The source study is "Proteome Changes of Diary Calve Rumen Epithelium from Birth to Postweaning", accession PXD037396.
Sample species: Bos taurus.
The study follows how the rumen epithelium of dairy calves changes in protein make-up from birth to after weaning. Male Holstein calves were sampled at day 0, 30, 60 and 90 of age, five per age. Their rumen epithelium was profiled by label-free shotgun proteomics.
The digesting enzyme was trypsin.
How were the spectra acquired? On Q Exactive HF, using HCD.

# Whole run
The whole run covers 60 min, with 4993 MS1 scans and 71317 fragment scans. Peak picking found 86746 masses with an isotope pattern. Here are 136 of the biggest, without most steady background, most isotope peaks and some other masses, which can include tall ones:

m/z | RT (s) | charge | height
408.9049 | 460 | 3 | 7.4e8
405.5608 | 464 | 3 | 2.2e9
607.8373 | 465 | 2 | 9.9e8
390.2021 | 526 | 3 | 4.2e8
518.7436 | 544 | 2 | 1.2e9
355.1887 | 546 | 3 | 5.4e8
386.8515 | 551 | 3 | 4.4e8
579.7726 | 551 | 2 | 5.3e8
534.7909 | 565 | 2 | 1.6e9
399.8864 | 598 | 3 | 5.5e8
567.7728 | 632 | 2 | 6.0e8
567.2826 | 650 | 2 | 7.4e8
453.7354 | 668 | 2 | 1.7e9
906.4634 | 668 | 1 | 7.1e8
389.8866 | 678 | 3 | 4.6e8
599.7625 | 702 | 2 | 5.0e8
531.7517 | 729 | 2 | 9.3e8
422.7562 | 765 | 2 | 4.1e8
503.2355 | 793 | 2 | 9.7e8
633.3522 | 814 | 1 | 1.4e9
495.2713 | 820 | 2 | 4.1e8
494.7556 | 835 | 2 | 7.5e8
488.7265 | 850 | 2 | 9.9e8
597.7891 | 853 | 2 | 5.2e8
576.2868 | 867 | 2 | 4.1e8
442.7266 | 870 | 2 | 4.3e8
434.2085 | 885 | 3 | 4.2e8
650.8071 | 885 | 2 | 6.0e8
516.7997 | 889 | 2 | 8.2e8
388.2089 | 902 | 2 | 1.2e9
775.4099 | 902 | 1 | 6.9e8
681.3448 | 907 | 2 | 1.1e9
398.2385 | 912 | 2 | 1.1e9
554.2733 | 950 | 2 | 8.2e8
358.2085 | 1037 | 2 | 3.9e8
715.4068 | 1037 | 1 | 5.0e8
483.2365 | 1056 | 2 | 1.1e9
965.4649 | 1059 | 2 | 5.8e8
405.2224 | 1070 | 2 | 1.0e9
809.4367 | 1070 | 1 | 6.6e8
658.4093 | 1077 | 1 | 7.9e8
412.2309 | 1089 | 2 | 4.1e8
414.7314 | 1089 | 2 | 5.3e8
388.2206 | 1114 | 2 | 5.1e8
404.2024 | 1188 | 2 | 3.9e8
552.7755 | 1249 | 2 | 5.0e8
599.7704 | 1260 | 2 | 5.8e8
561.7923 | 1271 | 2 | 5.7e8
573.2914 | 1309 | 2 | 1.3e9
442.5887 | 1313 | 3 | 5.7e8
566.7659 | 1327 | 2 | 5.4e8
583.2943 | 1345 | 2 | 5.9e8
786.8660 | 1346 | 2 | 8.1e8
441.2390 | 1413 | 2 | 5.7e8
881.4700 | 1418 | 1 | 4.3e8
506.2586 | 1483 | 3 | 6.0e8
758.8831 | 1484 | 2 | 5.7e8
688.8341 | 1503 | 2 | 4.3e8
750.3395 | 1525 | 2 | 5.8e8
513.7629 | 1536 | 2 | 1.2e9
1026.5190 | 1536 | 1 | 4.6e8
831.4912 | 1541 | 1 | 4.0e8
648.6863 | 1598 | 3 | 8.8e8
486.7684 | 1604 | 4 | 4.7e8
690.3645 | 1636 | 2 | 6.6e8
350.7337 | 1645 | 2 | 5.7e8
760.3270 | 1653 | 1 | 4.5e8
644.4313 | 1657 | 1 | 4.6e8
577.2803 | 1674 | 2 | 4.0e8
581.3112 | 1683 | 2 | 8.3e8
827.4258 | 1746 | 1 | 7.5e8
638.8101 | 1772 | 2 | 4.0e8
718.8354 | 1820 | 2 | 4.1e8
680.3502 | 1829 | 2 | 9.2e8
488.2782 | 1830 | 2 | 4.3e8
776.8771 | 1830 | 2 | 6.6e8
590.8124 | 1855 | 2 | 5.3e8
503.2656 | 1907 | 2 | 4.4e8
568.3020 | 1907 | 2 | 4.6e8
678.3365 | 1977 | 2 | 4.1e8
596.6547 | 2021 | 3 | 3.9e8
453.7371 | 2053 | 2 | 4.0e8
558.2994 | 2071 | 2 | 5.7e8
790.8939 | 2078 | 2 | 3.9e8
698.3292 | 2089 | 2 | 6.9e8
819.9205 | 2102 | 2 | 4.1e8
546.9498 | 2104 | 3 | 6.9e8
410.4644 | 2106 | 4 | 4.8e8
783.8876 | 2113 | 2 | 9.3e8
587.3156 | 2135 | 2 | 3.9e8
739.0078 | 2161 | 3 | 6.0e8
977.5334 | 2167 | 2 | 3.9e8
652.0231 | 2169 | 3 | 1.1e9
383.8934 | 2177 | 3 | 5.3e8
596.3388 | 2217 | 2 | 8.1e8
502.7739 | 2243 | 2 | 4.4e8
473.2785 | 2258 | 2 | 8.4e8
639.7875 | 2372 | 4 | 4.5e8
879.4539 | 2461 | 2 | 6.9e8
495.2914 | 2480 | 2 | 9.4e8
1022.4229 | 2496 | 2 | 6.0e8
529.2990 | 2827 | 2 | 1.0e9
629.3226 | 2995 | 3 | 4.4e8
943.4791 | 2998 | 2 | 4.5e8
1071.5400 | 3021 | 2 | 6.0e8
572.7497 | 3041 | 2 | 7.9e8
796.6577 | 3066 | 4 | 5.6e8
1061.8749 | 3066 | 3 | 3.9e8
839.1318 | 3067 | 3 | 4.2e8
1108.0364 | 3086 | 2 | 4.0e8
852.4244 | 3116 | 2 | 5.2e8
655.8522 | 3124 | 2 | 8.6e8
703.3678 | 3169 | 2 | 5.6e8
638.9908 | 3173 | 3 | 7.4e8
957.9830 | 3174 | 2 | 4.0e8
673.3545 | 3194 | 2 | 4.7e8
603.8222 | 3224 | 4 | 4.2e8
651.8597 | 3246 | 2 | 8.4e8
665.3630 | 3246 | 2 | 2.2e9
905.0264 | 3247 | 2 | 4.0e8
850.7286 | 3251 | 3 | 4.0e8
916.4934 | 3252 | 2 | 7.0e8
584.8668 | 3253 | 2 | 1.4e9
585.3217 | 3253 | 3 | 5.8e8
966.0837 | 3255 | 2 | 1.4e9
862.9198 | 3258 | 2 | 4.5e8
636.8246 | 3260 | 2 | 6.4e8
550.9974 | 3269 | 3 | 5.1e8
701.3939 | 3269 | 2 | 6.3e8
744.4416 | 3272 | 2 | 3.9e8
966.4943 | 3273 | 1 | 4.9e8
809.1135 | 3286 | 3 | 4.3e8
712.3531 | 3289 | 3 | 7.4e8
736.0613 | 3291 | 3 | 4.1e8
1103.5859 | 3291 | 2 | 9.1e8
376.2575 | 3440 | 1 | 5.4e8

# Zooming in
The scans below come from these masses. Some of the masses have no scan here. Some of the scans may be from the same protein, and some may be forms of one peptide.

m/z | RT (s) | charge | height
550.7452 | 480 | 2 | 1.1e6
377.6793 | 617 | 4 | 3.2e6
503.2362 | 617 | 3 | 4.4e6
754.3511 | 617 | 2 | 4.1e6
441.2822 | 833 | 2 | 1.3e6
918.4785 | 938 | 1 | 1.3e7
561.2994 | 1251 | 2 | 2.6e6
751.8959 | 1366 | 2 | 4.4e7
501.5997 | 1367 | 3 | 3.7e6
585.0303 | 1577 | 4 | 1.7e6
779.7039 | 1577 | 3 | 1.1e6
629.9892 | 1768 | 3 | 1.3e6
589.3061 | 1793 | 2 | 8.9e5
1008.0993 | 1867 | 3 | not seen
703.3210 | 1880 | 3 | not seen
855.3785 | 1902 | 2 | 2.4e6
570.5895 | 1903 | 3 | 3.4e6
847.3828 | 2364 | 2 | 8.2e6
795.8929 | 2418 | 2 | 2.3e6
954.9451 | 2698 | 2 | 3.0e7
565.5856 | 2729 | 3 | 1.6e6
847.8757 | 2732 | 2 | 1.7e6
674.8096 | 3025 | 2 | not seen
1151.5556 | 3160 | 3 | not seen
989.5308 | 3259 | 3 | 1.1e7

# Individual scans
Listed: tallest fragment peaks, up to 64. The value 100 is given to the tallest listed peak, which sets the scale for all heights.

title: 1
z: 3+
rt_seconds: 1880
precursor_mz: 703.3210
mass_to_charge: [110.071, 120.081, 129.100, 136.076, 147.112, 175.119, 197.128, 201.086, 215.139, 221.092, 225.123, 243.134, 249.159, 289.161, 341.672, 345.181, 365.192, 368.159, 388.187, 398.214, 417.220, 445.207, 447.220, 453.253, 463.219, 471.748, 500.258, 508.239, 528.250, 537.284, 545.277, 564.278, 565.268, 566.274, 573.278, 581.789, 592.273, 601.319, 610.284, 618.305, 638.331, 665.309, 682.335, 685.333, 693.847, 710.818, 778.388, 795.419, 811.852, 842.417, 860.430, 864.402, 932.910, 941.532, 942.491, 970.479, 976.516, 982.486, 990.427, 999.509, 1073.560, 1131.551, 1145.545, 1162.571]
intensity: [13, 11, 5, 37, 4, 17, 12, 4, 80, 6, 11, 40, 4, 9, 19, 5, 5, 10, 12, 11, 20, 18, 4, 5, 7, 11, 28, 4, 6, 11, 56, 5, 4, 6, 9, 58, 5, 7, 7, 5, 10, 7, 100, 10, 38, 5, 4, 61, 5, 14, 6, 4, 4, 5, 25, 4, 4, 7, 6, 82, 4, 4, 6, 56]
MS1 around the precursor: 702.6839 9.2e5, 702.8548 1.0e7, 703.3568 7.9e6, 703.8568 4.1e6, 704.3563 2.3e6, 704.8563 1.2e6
Top candidate: KDELSDWSLAGEDDRESR
Confidence in the match: 0.90
From: RNA-binding protein FXR1 (FXR1, Q2TBT7)
Peaks accounted for: 175.119 (y1); 345.181 (a3); 564.278 (b10-H2O++); 565.268 (y10-H2O++); 573.278 (b5); 710.818 (y12++); 811.852 (y14++); 932.910 (y16++); 990.427 (y17++); 1145.545 (b10)
Another precursor seems to contribute: ELYGFLHQQNR, charge 2, m/z 702.85; its peaks: 243.134 (b2); 289.161 (y2); 417.220 (y3); 463.219 (b4); 545.277 (y4); 610.284 (b5); 682.335 (y5); 795.419 (y6); 860.430 (b7); 942.491 (y7); 999.509 (y8); 1162.571 (y9)

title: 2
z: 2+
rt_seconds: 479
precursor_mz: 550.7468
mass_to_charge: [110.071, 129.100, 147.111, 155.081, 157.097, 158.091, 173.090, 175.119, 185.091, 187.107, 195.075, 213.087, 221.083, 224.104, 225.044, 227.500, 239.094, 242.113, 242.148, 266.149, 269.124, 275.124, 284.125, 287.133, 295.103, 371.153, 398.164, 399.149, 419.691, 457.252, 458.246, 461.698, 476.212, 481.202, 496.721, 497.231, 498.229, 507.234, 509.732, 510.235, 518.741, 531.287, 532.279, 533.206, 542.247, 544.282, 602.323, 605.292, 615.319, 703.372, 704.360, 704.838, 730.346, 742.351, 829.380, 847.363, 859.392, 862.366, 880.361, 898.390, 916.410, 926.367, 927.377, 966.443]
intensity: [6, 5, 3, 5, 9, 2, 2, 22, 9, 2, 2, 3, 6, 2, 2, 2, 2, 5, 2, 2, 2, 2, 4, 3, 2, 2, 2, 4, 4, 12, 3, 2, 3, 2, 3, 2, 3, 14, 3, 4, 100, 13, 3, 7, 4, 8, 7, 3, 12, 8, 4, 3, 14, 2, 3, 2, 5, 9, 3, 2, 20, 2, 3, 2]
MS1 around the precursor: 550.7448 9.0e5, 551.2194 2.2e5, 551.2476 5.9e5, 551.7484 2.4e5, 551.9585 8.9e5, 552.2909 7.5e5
Top candidate: SPGEDASPGAGR
Confidence in the match: 0.90
From: Crystallin beta-gamma domain containing 1 (CRYBG1, A0A3Q1MCW7)
Peaks accounted for: 157.097 (a2); 158.091 (y1-NH3); 175.119 (y1); 185.091 (b2); 224.104 (b3-H2O); 242.113 (b3); 284.125 (internal PGE); 371.153 (b4); 399.149 (internal PGED); 457.252 (y5); 498.229 (y11-H2O++); 507.234 (y11++); 544.282 (y6); 615.319 (y7); 730.346 (y8); 859.392 (y9); 916.410 (y10)

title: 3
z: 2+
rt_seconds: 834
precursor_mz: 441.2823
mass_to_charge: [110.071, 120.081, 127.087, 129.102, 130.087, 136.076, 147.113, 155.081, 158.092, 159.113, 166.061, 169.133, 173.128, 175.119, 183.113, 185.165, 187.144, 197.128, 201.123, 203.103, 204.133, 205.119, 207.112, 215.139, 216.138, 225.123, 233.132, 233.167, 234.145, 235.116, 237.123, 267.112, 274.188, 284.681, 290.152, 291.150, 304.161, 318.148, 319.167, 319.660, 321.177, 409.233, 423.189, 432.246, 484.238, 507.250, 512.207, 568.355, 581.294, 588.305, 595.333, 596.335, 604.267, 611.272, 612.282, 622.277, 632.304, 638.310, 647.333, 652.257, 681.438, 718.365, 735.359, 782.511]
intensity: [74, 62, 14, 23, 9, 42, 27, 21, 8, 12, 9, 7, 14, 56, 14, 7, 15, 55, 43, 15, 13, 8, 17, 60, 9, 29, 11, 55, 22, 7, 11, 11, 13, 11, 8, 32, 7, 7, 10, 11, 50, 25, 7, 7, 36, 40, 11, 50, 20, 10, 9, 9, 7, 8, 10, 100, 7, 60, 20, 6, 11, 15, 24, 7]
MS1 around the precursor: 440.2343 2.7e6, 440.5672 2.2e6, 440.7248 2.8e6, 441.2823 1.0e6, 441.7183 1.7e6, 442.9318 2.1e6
Top candidate: VTLPARPK
Confidence in the match: 0.85
Close rivals: none of these - 0.15
From: Crystallin beta-gamma domain containing 1 (CRYBG1, A0A3Q1MCW7)
Peaks accounted for: 129.102 (y1-H2O); 130.087 (y1-NH3); 147.113 (y1); 173.128 (a2); 183.113 (b2-H2O); 201.123 (b2); 284.681 (y5++); 568.355 (y5); 681.438 (y6)
Another precursor seems to contribute: ELGPYSSK, charge 2, m/z 440.72; its peaks: 234.145 (y2); 321.177 (y3); 484.238 (y4); 581.294 (y5); 638.310 (y6)

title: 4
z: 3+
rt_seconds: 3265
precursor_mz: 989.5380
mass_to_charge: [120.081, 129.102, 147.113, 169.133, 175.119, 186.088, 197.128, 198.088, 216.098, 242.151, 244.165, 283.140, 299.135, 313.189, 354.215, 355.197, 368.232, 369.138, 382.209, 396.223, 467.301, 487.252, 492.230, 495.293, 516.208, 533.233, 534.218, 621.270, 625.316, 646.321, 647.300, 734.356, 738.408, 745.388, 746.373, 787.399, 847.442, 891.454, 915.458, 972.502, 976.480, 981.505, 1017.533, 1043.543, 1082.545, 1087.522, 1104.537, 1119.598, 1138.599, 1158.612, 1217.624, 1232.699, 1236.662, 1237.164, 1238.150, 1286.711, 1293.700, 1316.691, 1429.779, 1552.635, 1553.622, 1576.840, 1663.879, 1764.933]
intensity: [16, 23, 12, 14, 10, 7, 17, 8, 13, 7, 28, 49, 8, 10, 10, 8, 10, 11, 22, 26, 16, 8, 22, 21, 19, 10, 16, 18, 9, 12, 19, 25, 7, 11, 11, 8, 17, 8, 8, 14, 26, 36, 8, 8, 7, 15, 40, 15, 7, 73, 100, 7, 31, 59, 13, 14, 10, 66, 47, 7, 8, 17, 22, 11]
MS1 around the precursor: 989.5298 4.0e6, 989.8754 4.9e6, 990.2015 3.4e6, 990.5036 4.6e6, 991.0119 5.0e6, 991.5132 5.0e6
Top candidate: VPGQLPVLEGEIFDSVKPGLSAFVDQPK
Confidence in the match: 0.90
From: Ectonucleoside triphosphate diphosphohydrolase 5 (ENTPD5, G5E5P3)
Peaks accounted for: 120.081 (immonium F); 129.102 (y1-H2O); 147.113 (y1); 169.133 (a2); 197.128 (b2); 244.165 (y2); 283.140 (internal PGQ); 354.215 (y3-H2O); 355.197 (y3-NH3); 382.209 (b4); 396.223 (internal PGQL); 467.301 (a5); 487.252 (y4); 495.293 (b5); 625.316 (internal PVLEGE); 787.399 (y7-NH3); 891.454 (y8); 1017.533 (y19++); 1043.543 (y10-H2O); 1119.598 (b11); 1138.599 (y21++); 1158.612 (y11); 1232.699 (b12); 1236.662 (y23++); 1237.164 (y23++ isotope); 1286.711 (y12)

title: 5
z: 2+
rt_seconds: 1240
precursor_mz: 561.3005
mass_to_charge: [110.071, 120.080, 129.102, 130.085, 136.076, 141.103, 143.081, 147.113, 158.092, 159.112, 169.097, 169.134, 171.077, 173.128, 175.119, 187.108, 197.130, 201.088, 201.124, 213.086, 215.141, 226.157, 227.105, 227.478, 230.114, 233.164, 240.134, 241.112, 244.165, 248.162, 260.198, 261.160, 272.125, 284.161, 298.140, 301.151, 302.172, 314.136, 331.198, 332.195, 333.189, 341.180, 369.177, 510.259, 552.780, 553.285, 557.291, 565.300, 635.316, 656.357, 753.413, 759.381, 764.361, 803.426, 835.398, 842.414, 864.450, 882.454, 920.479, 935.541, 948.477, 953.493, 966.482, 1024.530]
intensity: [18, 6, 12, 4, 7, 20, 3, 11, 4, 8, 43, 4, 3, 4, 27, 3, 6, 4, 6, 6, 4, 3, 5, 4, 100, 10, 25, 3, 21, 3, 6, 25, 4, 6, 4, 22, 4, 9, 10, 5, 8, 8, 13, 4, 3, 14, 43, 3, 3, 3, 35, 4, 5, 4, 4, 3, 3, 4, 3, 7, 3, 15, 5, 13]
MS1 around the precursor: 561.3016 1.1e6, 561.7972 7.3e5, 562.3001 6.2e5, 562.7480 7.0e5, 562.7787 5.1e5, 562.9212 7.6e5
Top candidate: PAAEPVPESPK
Confidence in the match: 0.90
From: Adenylate kinase 2, mitochondrial (AK2, P08166)
Peaks accounted for: 129.102 (y1-H2O); 130.085 (y1-NH3); 141.103 (a2); 147.113 (y1); 169.097 (b2); 226.157 (y2-H2O); 240.134 (b3); 244.165 (y2); 272.125 (internal AAE); 298.140 (internal AEP); 314.136 (internal PES); 331.198 (y3); 341.180 (a4); 369.177 (b4); 510.259 (internal PVPES); 552.780 (precursor-NH3++); 557.291 (y5); 565.300 (b6); 656.357 (y6); 753.413 (y7); 864.450 (y8-H2O); 882.454 (y8); 953.493 (y9); 1024.530 (y10)

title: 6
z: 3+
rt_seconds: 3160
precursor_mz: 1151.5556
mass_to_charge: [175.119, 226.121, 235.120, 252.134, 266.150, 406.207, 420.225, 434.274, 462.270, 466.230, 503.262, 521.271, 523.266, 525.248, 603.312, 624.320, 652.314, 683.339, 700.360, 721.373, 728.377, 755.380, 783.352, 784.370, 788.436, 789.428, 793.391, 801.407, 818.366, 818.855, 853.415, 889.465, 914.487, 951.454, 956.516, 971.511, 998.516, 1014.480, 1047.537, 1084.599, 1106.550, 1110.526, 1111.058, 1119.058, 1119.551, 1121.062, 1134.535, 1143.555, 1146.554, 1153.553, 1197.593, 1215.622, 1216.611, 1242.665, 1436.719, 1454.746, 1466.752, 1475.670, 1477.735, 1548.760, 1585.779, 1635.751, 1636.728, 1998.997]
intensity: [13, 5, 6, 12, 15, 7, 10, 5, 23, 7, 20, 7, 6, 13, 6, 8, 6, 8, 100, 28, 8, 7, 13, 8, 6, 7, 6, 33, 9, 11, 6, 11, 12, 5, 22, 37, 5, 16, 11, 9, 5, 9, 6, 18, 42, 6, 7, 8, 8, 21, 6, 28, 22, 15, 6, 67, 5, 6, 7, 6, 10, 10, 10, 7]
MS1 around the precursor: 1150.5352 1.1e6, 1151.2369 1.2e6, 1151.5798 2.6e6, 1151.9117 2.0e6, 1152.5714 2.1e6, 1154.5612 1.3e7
Top candidate: GAMPPAPVPAGTPAPPGPATMMPDGTLGLTPPTTER with an M+1 precursor
Confidence in the match: 0.35
Close rivals: none of these - 0.65
From: Non-POU domain-containing octamer-binding protein (NONO, Q2KJ42), if the peptide is right
Peaks accounted for: 175.119 (y1); 252.134 (internal PPG); 266.150 (internal PPA); 420.225 (internal PAPPG); 462.270 (internal PPAPV); 521.271 (internal PPGPAT); 525.248 (b6); 603.312 (y5); 683.339 (y6-NH3); 700.360 (y6); 721.373 (b8); 784.370 (y7-NH3); 793.391 (y15++); 801.407 (y7); 889.465 (b10); 914.487 (y8); 971.511 (y9); 1047.537 (b12); 1084.599 (y10); 1110.526 (y22-NH3++); 1119.058 (y22++); 1119.551 (y22++ isotope); 1197.593 (b14-H2O); 1215.622 (b14); 1242.665 (y12); 1436.719 (y14-H2O); 1454.746 (y14); 1466.752 (b17); 1585.779 (y15)

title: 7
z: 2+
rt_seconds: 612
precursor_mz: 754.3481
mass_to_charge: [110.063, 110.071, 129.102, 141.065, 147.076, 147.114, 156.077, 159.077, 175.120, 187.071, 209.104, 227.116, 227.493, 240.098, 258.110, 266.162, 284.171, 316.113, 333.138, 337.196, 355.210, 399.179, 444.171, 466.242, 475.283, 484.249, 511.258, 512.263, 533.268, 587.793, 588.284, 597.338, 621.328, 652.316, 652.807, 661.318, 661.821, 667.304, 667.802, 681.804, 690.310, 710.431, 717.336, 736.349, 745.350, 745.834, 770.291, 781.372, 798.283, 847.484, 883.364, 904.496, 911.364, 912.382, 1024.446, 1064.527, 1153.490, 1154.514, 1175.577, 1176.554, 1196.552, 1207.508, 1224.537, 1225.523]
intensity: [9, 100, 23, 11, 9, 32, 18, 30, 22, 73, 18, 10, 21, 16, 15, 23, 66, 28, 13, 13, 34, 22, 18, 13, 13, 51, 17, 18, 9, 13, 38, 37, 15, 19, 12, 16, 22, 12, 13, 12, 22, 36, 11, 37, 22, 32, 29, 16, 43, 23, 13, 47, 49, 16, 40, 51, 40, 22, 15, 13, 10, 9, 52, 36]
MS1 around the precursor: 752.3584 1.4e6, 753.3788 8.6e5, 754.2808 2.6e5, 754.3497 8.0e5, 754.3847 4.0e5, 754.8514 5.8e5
Top candidate: GEEQC(+57.02)GHLIEAHK
Confidence in the match: 0.99
From: Cytochrome c oxidase copper chaperone COX17 (COX17, A0ABI0P376)
Peaks accounted for: 110.071 (immonium H); 129.102 (y1-H2O); 147.114 (y1); 159.077 (a2); 187.071 (b2); 209.104 (internal AH); 240.098 (internal EQ-H2O); 258.110 (internal EQ); 266.162 (y2-H2O); 284.171 (y2); 316.113 (b3); 337.196 (y3-H2O); 355.210 (y3); 444.171 (b4); 466.242 (y4-H2O); 484.249 (y4); 587.793 (y10-H2O++); 588.284 (y10-NH3++); 597.338 (y5); 652.316 (y11-H2O++); 652.807 (y11-NH3++); 661.318 (y11++); 661.821 (y11++ isotope); 717.336 (y12-NH3++); 745.350 (precursor-H2O++); 745.834 (precursor-NH3++); 770.291 (a7); 798.283 (b7); 847.484 (y7); 904.496 (y8); 911.364 (b8); 1024.446 (b9); 1064.527 (y9); 1153.490 (b10); 1175.577 (y10-NH3); 1207.508 (b11-NH3); 1224.537 (b11)

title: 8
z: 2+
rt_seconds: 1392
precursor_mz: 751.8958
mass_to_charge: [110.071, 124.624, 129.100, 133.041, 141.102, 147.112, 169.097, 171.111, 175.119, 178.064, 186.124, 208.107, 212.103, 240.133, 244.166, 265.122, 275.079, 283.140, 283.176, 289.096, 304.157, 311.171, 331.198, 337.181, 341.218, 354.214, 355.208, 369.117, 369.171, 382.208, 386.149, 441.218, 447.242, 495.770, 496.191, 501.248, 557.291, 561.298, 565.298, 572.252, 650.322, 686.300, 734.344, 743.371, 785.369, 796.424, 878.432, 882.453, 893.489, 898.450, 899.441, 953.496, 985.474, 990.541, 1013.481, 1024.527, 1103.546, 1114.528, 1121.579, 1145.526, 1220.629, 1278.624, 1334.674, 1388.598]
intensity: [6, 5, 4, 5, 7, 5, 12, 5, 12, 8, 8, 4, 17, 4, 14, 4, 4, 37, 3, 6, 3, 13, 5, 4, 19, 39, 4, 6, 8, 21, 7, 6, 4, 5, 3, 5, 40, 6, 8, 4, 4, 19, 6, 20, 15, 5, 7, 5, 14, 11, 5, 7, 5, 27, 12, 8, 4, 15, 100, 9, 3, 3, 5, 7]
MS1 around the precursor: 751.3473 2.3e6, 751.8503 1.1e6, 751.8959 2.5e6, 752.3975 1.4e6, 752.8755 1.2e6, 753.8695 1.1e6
Against scan 5, this peptide measures about 381.19 Da heavier. Recurring here: scan 5's y1, y2, y3, y5, y8, y9 and y10.
Top candidate: APNVPAAEPVPESPK
Confidence in the match: 0.99
From: Adenylate kinase 2, mitochondrial (AK2, P08166)
Peaks accounted for: 141.102 (a2); 147.112 (y1); 169.097 (b2); 212.103 (internal PN); 240.133 (internal PAA); 244.166 (y2); 283.140 (b3); 311.171 (internal PNV); 331.198 (y3); 354.214 (a4); 382.208 (b4); 557.291 (y5); 561.298 (y11++); 565.298 (internal PAAEPV); 743.371 (precursor-NH3++); 882.453 (y8); 953.496 (y9); 1024.527 (y10); 1121.579 (y11); 1220.629 (y12); 1334.674 (y13)

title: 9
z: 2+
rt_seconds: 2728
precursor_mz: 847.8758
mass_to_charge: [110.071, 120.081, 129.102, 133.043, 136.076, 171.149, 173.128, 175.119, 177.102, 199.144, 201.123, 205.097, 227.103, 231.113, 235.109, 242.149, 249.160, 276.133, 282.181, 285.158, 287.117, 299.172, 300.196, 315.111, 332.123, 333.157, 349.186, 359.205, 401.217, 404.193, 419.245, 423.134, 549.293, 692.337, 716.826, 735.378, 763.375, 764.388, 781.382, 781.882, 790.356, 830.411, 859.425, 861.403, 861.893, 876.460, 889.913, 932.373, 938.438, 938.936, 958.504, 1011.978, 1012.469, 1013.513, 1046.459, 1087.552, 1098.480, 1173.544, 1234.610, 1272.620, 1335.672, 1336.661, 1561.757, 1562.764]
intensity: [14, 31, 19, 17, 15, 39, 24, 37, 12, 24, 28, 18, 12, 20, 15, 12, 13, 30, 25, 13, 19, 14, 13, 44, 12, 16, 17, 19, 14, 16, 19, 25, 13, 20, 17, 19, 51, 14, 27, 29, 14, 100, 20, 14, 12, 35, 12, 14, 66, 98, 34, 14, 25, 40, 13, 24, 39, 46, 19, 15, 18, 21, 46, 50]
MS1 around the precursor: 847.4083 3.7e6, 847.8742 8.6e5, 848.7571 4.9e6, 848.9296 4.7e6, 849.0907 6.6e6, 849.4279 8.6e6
Top candidate: N(+0.98)FC(+57.02)VC(+57.02)HLATGDMLR
Confidence in the match: 0.99
From: Adenylate kinase 2, mitochondrial (AK2, P08166)
Peaks accounted for: 110.071 (immonium H); 120.081 (immonium F); 133.043 (immonium C(cam)); 175.119 (y1); 235.109 (a2); 419.245 (y3); 423.134 (b3); 692.337 (y6); 716.826 (y12++); 763.375 (y7); 790.356 (y13++); 859.425 (y8-NH3); 876.460 (y8); 932.373 (b7); 1013.513 (y9); 1173.544 (y10); 1272.620 (y11)

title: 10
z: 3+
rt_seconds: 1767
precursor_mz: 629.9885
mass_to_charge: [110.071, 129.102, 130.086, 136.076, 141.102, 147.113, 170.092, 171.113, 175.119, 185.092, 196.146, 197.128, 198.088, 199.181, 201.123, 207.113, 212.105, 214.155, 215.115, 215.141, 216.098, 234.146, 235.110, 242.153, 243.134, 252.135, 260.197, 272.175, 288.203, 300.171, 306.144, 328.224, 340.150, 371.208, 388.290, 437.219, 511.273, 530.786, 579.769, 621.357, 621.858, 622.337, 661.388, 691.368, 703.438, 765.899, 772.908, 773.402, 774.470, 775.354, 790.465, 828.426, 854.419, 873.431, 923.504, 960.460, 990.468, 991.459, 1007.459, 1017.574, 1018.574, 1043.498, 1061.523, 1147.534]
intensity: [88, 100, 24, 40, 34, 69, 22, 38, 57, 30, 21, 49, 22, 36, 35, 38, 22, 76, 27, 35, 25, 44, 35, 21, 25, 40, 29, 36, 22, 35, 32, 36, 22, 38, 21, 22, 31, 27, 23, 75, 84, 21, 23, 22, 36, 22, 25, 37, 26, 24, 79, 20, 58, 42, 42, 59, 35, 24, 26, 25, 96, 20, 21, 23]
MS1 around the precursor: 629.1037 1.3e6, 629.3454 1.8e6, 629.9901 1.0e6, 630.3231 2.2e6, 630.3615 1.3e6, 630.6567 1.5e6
Top candidate: GGTQYDQNHLILNTVSK
Confidence in the match: 0.90
From: Crystallin beta-gamma domain containing 1 (CRYBG1, A0A3Q1MCW7)
Peaks accounted for: 110.071 (immonium H); 129.102 (y1-H2O); 130.086 (y1-NH3); 136.076 (immonium Y); 147.113 (y1); 198.088 (b3-H2O); 216.098 (b3); 234.146 (y2); 661.388 (y6); 691.368 (y12++); 772.908 (y13++); 774.470 (y7); 828.426 (y14-NH3++)

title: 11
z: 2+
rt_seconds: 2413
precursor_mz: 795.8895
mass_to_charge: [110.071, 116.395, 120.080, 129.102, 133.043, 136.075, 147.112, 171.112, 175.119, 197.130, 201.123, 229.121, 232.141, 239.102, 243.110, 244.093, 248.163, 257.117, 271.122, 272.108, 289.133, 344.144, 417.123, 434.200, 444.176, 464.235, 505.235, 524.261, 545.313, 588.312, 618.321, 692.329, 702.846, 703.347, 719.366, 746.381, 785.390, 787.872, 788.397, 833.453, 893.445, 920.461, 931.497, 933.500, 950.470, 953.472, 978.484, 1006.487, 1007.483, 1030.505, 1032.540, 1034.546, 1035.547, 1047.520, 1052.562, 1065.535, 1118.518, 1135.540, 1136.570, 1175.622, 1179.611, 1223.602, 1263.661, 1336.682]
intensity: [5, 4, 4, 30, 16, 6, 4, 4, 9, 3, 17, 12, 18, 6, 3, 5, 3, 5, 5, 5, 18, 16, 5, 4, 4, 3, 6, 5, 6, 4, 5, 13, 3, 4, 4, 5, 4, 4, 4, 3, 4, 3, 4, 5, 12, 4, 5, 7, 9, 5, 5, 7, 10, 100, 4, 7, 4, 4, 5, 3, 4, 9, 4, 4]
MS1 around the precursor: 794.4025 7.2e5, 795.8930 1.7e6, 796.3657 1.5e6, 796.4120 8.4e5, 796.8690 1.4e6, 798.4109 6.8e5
Top candidate: DLDLQSNLPMSETK
Confidence in the match: 0.99
From: Crystallin beta-gamma domain containing 1 (CRYBG1, A0A3Q1MCW7)
Peaks accounted for: 129.102 (y1-H2O); 147.112 (y1); 201.123 (a2); 229.121 (b2); 248.163 (y2); 344.144 (b3); 464.235 (y4); 692.329 (y6); 788.397 (y7-NH3); 978.484 (b9-H2O); 1006.487 (y9)

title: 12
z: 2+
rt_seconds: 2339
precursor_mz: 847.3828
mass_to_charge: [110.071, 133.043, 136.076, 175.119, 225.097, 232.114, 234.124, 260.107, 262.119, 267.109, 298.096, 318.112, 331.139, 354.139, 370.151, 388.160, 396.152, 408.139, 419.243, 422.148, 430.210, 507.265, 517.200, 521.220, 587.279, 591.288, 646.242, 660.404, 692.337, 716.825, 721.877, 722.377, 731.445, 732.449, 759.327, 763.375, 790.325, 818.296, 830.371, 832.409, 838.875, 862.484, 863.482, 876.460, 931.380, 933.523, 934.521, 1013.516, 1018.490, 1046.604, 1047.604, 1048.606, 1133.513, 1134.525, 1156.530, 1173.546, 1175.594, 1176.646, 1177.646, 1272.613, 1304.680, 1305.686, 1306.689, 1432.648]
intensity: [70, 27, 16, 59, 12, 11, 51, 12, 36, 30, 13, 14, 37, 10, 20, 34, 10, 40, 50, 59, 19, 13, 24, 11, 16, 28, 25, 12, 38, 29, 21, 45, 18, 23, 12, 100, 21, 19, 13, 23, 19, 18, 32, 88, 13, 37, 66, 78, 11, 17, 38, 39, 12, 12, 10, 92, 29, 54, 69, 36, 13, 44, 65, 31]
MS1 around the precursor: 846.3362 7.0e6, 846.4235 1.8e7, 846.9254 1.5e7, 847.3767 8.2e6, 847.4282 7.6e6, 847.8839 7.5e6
Against scan 9, the neutral mass is about 0.99 Da lighter. Shared peaks include that scan's y3, y6, y7, y8, y9, y10, y11 and y12++. Shifted by that mass: scan 9's b3 to 422.148, b7 to 931.380.
Top candidate: NFC(+57.02)VC(+57.02)HLATGDMLR
Confidence in the match: 0.99
From: Adenylate kinase 2, mitochondrial (AK2, P08166)
Peaks accounted for: 110.071 (immonium H); 133.043 (immonium C(cam)); 175.119 (y1); 234.124 (a2); 260.107 (internal C(+57.02)V); 262.119 (b2); 298.096 (internal C(+57.02)H); 419.243 (y3); 422.148 (b3); 507.265 (y9++); 521.220 (b4); 587.279 (y10++); 591.288 (y5); 692.337 (y6); 716.825 (y12++); 763.375 (y7); 818.296 (b6); 838.875 (precursor-NH3++); 876.460 (y8); 931.380 (b7); 1013.516 (y9); 1156.530 (y10-NH3); 1173.546 (y10); 1272.613 (y11); 1432.648 (y12)
Another precursor seems to contribute: YSHEEIAMATVTALR, charge 2, m/z 846.43; its peaks: 388.160 (b3); 517.200 (b4); 646.242 (b5); 660.404 (y6); 759.327 (b6); 830.371 (b7); 862.484 (y8); 1046.604 (y10); 1304.680 (y12)

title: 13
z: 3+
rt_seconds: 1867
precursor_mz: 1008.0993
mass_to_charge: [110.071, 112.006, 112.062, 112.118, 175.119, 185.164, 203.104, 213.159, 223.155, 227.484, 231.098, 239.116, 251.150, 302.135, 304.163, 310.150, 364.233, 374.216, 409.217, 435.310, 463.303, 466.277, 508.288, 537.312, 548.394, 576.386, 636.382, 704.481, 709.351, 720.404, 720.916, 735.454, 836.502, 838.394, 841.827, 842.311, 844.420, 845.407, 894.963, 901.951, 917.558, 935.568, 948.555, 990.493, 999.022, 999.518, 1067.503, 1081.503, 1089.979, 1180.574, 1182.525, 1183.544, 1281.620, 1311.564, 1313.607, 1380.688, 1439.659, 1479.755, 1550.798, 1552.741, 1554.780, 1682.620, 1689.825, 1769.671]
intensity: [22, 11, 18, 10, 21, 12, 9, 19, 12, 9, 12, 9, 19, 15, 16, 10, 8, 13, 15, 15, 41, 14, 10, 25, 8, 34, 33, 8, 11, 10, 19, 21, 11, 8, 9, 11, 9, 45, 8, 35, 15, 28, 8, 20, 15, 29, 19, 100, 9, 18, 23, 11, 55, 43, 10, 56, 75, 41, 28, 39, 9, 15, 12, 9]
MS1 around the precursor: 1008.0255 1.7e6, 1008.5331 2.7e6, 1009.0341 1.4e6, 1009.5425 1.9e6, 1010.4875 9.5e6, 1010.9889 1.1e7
Top candidate: TEAAQVDEPVVISPGAGDC(+57.02)GDC(+57.02)DDMEKR with an M+1 precursor
Confidence in the match: 0.55
Close rivals: none of these - 0.45
From: Crystallin beta-gamma domain containing 1 (CRYBG1, A0A3Q1MCW7), if the peptide is right
Peaks accounted for: 175.119 (y1); 203.104 (a2); 231.098 (b2); 302.135 (b3); 841.827 (y15++); 1682.620 (y15); 1769.671 (y16)

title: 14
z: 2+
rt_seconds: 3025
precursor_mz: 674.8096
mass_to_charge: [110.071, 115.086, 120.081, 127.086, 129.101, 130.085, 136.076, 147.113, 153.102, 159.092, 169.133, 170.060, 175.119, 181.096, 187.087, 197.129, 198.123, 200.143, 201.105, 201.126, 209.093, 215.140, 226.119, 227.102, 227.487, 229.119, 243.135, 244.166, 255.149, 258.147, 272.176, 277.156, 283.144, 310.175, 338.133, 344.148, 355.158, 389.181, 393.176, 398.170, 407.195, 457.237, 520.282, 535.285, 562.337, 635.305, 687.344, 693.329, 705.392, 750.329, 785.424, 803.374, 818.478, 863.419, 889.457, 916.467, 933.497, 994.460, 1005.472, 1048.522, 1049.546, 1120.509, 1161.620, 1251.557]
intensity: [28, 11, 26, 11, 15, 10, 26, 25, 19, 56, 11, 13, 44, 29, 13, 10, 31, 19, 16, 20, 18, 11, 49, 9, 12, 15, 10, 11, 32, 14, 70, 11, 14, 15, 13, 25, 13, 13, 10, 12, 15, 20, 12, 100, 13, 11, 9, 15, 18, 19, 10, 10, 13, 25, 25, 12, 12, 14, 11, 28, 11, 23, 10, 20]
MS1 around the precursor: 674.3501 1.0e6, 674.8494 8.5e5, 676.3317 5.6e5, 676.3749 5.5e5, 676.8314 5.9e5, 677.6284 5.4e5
Top candidate: (+26.02)-QAEMLDDLMEK
Confidence in the match: 0.85
Close rivals: none of these - 0.15
From: Adenylate kinase 2, mitochondrial (AK2, P08166)
Peaks accounted for: 127.086 (a1); 129.101 (y1-H2O); 130.085 (y1-NH3); 147.113 (y1); 198.123 (a2); 209.093 (b2-NH3); 226.119 (b2); 258.147 (y2-H2O); 338.133 (b3-NH3); 344.148 (internal LDD); 355.158 (b3); 389.181 (y3-H2O); 407.195 (y3); 520.282 (y4); 635.305 (y5); 750.329 (y6); 863.419 (y7); 994.460 (y8)

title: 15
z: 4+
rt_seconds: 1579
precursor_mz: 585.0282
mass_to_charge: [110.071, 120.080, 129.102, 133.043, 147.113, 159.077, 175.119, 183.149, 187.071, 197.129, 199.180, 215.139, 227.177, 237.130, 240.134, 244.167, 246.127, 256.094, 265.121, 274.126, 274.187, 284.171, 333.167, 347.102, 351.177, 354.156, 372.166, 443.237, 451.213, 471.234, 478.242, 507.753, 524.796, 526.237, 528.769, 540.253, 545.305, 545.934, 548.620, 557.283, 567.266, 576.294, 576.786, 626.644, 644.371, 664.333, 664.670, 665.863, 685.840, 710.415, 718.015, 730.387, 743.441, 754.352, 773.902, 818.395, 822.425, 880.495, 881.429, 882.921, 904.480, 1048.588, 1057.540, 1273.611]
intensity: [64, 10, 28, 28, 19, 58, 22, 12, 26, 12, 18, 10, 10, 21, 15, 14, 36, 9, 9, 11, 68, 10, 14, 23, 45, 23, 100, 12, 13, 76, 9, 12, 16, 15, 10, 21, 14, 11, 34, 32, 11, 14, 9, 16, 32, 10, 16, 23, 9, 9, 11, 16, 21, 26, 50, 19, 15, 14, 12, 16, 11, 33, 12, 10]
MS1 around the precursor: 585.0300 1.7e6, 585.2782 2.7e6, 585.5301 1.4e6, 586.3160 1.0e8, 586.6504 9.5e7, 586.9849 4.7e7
Top candidate: DAC(+57.02)IIEKGEEQC(+57.02)GHLIEAHK
Confidence in the match: 0.90
From: Cytochrome c oxidase copper chaperone COX17 (COX17, A0ABI0P376)
Peaks accounted for: 110.071 (immonium H); 129.102 (y1-H2O); 133.043 (immonium C(cam)); 147.113 (y1); 159.077 (a2); 187.071 (b2); 284.171 (y2); 347.102 (b3); 545.934 (y14+++); 626.644 (y16+++); 664.333 (y17+++); 664.670 (y17+++ isotope); 710.415 (y6); 754.352 (y13++); 818.395 (y14++); 882.921 (y15++)

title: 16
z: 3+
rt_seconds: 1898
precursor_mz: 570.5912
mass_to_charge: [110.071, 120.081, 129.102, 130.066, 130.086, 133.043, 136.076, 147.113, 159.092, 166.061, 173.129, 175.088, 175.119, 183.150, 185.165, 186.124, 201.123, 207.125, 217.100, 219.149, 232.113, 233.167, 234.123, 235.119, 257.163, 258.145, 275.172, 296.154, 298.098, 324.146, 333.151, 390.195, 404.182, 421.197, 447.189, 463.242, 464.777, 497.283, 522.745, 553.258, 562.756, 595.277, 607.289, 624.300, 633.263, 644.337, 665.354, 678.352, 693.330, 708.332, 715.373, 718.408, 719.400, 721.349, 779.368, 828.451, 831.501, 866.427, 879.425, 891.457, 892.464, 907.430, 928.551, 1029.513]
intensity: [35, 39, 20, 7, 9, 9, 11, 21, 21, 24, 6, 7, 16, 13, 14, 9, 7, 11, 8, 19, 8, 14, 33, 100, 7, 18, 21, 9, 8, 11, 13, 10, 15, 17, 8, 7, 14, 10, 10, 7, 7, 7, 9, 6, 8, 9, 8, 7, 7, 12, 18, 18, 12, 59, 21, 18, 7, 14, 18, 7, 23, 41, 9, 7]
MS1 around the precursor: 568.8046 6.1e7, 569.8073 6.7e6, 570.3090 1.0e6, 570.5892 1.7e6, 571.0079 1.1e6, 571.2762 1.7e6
Relative to scan 12, this peptide measures about 16.00 Da heavier. Recurring here: scan 12's y1. Moved by the same mass: scan 12's y5 to 607.289, y6 to 708.332, y7 to 779.368, y8 to 892.464, y9 to 1029.513.
Top candidate: NFC(+57.02)VC(+57.02)HLATGDM(+15.99)LR
Confidence in the match: 0.99
From: Adenylate kinase 2, mitochondrial (AK2, P08166)
Peaks accounted for: 110.071 (immonium H); 120.081 (immonium F); 133.043 (immonium C(cam)); 175.119 (y1); 234.123 (a2); 390.195 (y7++); 595.277 (y10++); 607.289 (y5); 644.337 (y6-CH4SO); 708.332 (y6); 715.373 (y7-CH4SO); 779.368 (y7); 892.464 (y8); 1029.513 (y9)

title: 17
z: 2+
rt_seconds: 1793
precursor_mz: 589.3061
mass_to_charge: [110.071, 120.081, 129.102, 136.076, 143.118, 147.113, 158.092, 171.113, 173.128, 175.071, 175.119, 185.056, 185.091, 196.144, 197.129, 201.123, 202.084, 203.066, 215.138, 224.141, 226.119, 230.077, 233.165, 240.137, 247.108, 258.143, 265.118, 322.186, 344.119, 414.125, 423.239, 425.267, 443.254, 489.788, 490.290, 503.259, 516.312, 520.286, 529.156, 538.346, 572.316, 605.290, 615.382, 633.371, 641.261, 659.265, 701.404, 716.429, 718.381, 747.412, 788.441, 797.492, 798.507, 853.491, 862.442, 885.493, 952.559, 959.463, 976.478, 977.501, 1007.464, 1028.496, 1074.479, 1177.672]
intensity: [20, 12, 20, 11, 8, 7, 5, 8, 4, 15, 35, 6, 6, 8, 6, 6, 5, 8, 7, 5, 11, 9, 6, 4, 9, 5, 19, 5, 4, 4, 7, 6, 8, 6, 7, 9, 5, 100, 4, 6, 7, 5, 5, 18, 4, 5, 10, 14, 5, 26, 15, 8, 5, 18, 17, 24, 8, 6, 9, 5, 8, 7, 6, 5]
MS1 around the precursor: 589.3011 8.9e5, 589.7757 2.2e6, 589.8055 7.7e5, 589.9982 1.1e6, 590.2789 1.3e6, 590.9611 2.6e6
Top candidate: EYPSYLHIR
Confidence in the match: 0.99
From: Interleukin-1 (IL36B, A0AAA9SPY5)
Peaks accounted for: 110.071 (immonium H); 136.076 (immonium Y); 158.092 (y1-NH3); 175.119 (y1); 265.118 (a2); 443.254 (y7++); 538.346 (y4); 701.404 (y5); 788.441 (y6); 885.493 (y7)
Another precursor seems to contribute: DSNDNLPTFR, charge 2, m/z 589.77; its peaks: 203.066 (b2); 322.186 (y2); 520.286 (y4); 633.371 (y5); 659.265 (b6); 747.412 (y6); 862.442 (y7); 976.478 (y8)

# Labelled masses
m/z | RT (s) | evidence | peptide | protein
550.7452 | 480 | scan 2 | SPGEDASPGAGR | CRYBG1
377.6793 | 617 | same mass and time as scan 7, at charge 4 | GEEQC(+57.02)GHLIEAHK | COX17
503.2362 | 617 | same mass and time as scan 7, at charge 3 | GEEQC(+57.02)GHLIEAHK | COX17
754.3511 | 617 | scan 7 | GEEQC(+57.02)GHLIEAHK | COX17
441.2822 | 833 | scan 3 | VTLPARPK | CRYBG1
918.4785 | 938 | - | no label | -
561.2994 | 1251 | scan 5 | PAAEPVPESPK | AK2
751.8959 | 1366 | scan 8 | APNVPAAEPVPESPK | AK2
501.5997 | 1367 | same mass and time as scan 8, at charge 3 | APNVPAAEPVPESPK | AK2
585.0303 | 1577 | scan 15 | DAC(+57.02)IIEKGEEQC(+57.02)GHLIEAHK | COX17
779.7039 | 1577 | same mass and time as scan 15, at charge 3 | DAC(+57.02)IIEKGEEQC(+57.02)GHLIEAHK | COX17
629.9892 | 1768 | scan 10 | GGTQYDQNHLILNTVSK | CRYBG1
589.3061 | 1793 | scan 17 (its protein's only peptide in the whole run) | EYPSYLHIR | IL36B (rests on one peptide)
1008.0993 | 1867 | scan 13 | TEAAQVDEPVVISPGAGDC(+57.02)GDC(+57.02)DDMEKR with an M+1 precursor (uncertain) | CRYBG1, if the peptide is right
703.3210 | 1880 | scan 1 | KDELSDWSLAGEDDRESR | FXR1
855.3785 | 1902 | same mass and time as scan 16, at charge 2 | NFC(+57.02)VC(+57.02)HLATGDM(+15.99)LR | AK2
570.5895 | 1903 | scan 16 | NFC(+57.02)VC(+57.02)HLATGDM(+15.99)LR | AK2
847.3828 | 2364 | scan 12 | NFC(+57.02)VC(+57.02)HLATGDMLR | AK2
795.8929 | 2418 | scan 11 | DLDLQSNLPMSETK | CRYBG1
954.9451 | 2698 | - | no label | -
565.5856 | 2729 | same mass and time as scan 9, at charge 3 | N(+0.98)FC(+57.02)VC(+57.02)HLATGDMLR | AK2
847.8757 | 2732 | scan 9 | N(+0.98)FC(+57.02)VC(+57.02)HLATGDMLR | AK2
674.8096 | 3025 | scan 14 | (+26.02)-QAEMLDDLMEK | AK2
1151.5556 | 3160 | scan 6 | GAMPPAPVPAGTPAPPGPATMMPDGTLGLTPPTTER with an M+1 precursor (only a guess) | NONO, if the peptide is right
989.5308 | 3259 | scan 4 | VPGQLPVLEGEIFDSVKPGLSAFVDQPK | ENTPD5

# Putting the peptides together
- Scans 2, 3, 10 and 11: 4 peptides of Crystallin beta-gamma domain containing 1 (CRYBG1, A0A3Q1MCW7). These scans cover residues 272-283, 634-641, 1331-1344 and 2090-2106 of its 2118 residues. Scan 13 may belong here too.
- Scans 5, 8, 9, 12, 14 and 16: 4 peptides of Adenylate kinase 2, mitochondrial (AK2, P08166). These scans cover residues 2-16, 40-53 and 109-119 of its 241 residues.
- Scans 7 and 15: 2 peptides of Cytochrome c oxidase copper chaperone COX17 (COX17, A0ABI0P376). These scans cover residues 59-78 of its 88 residues.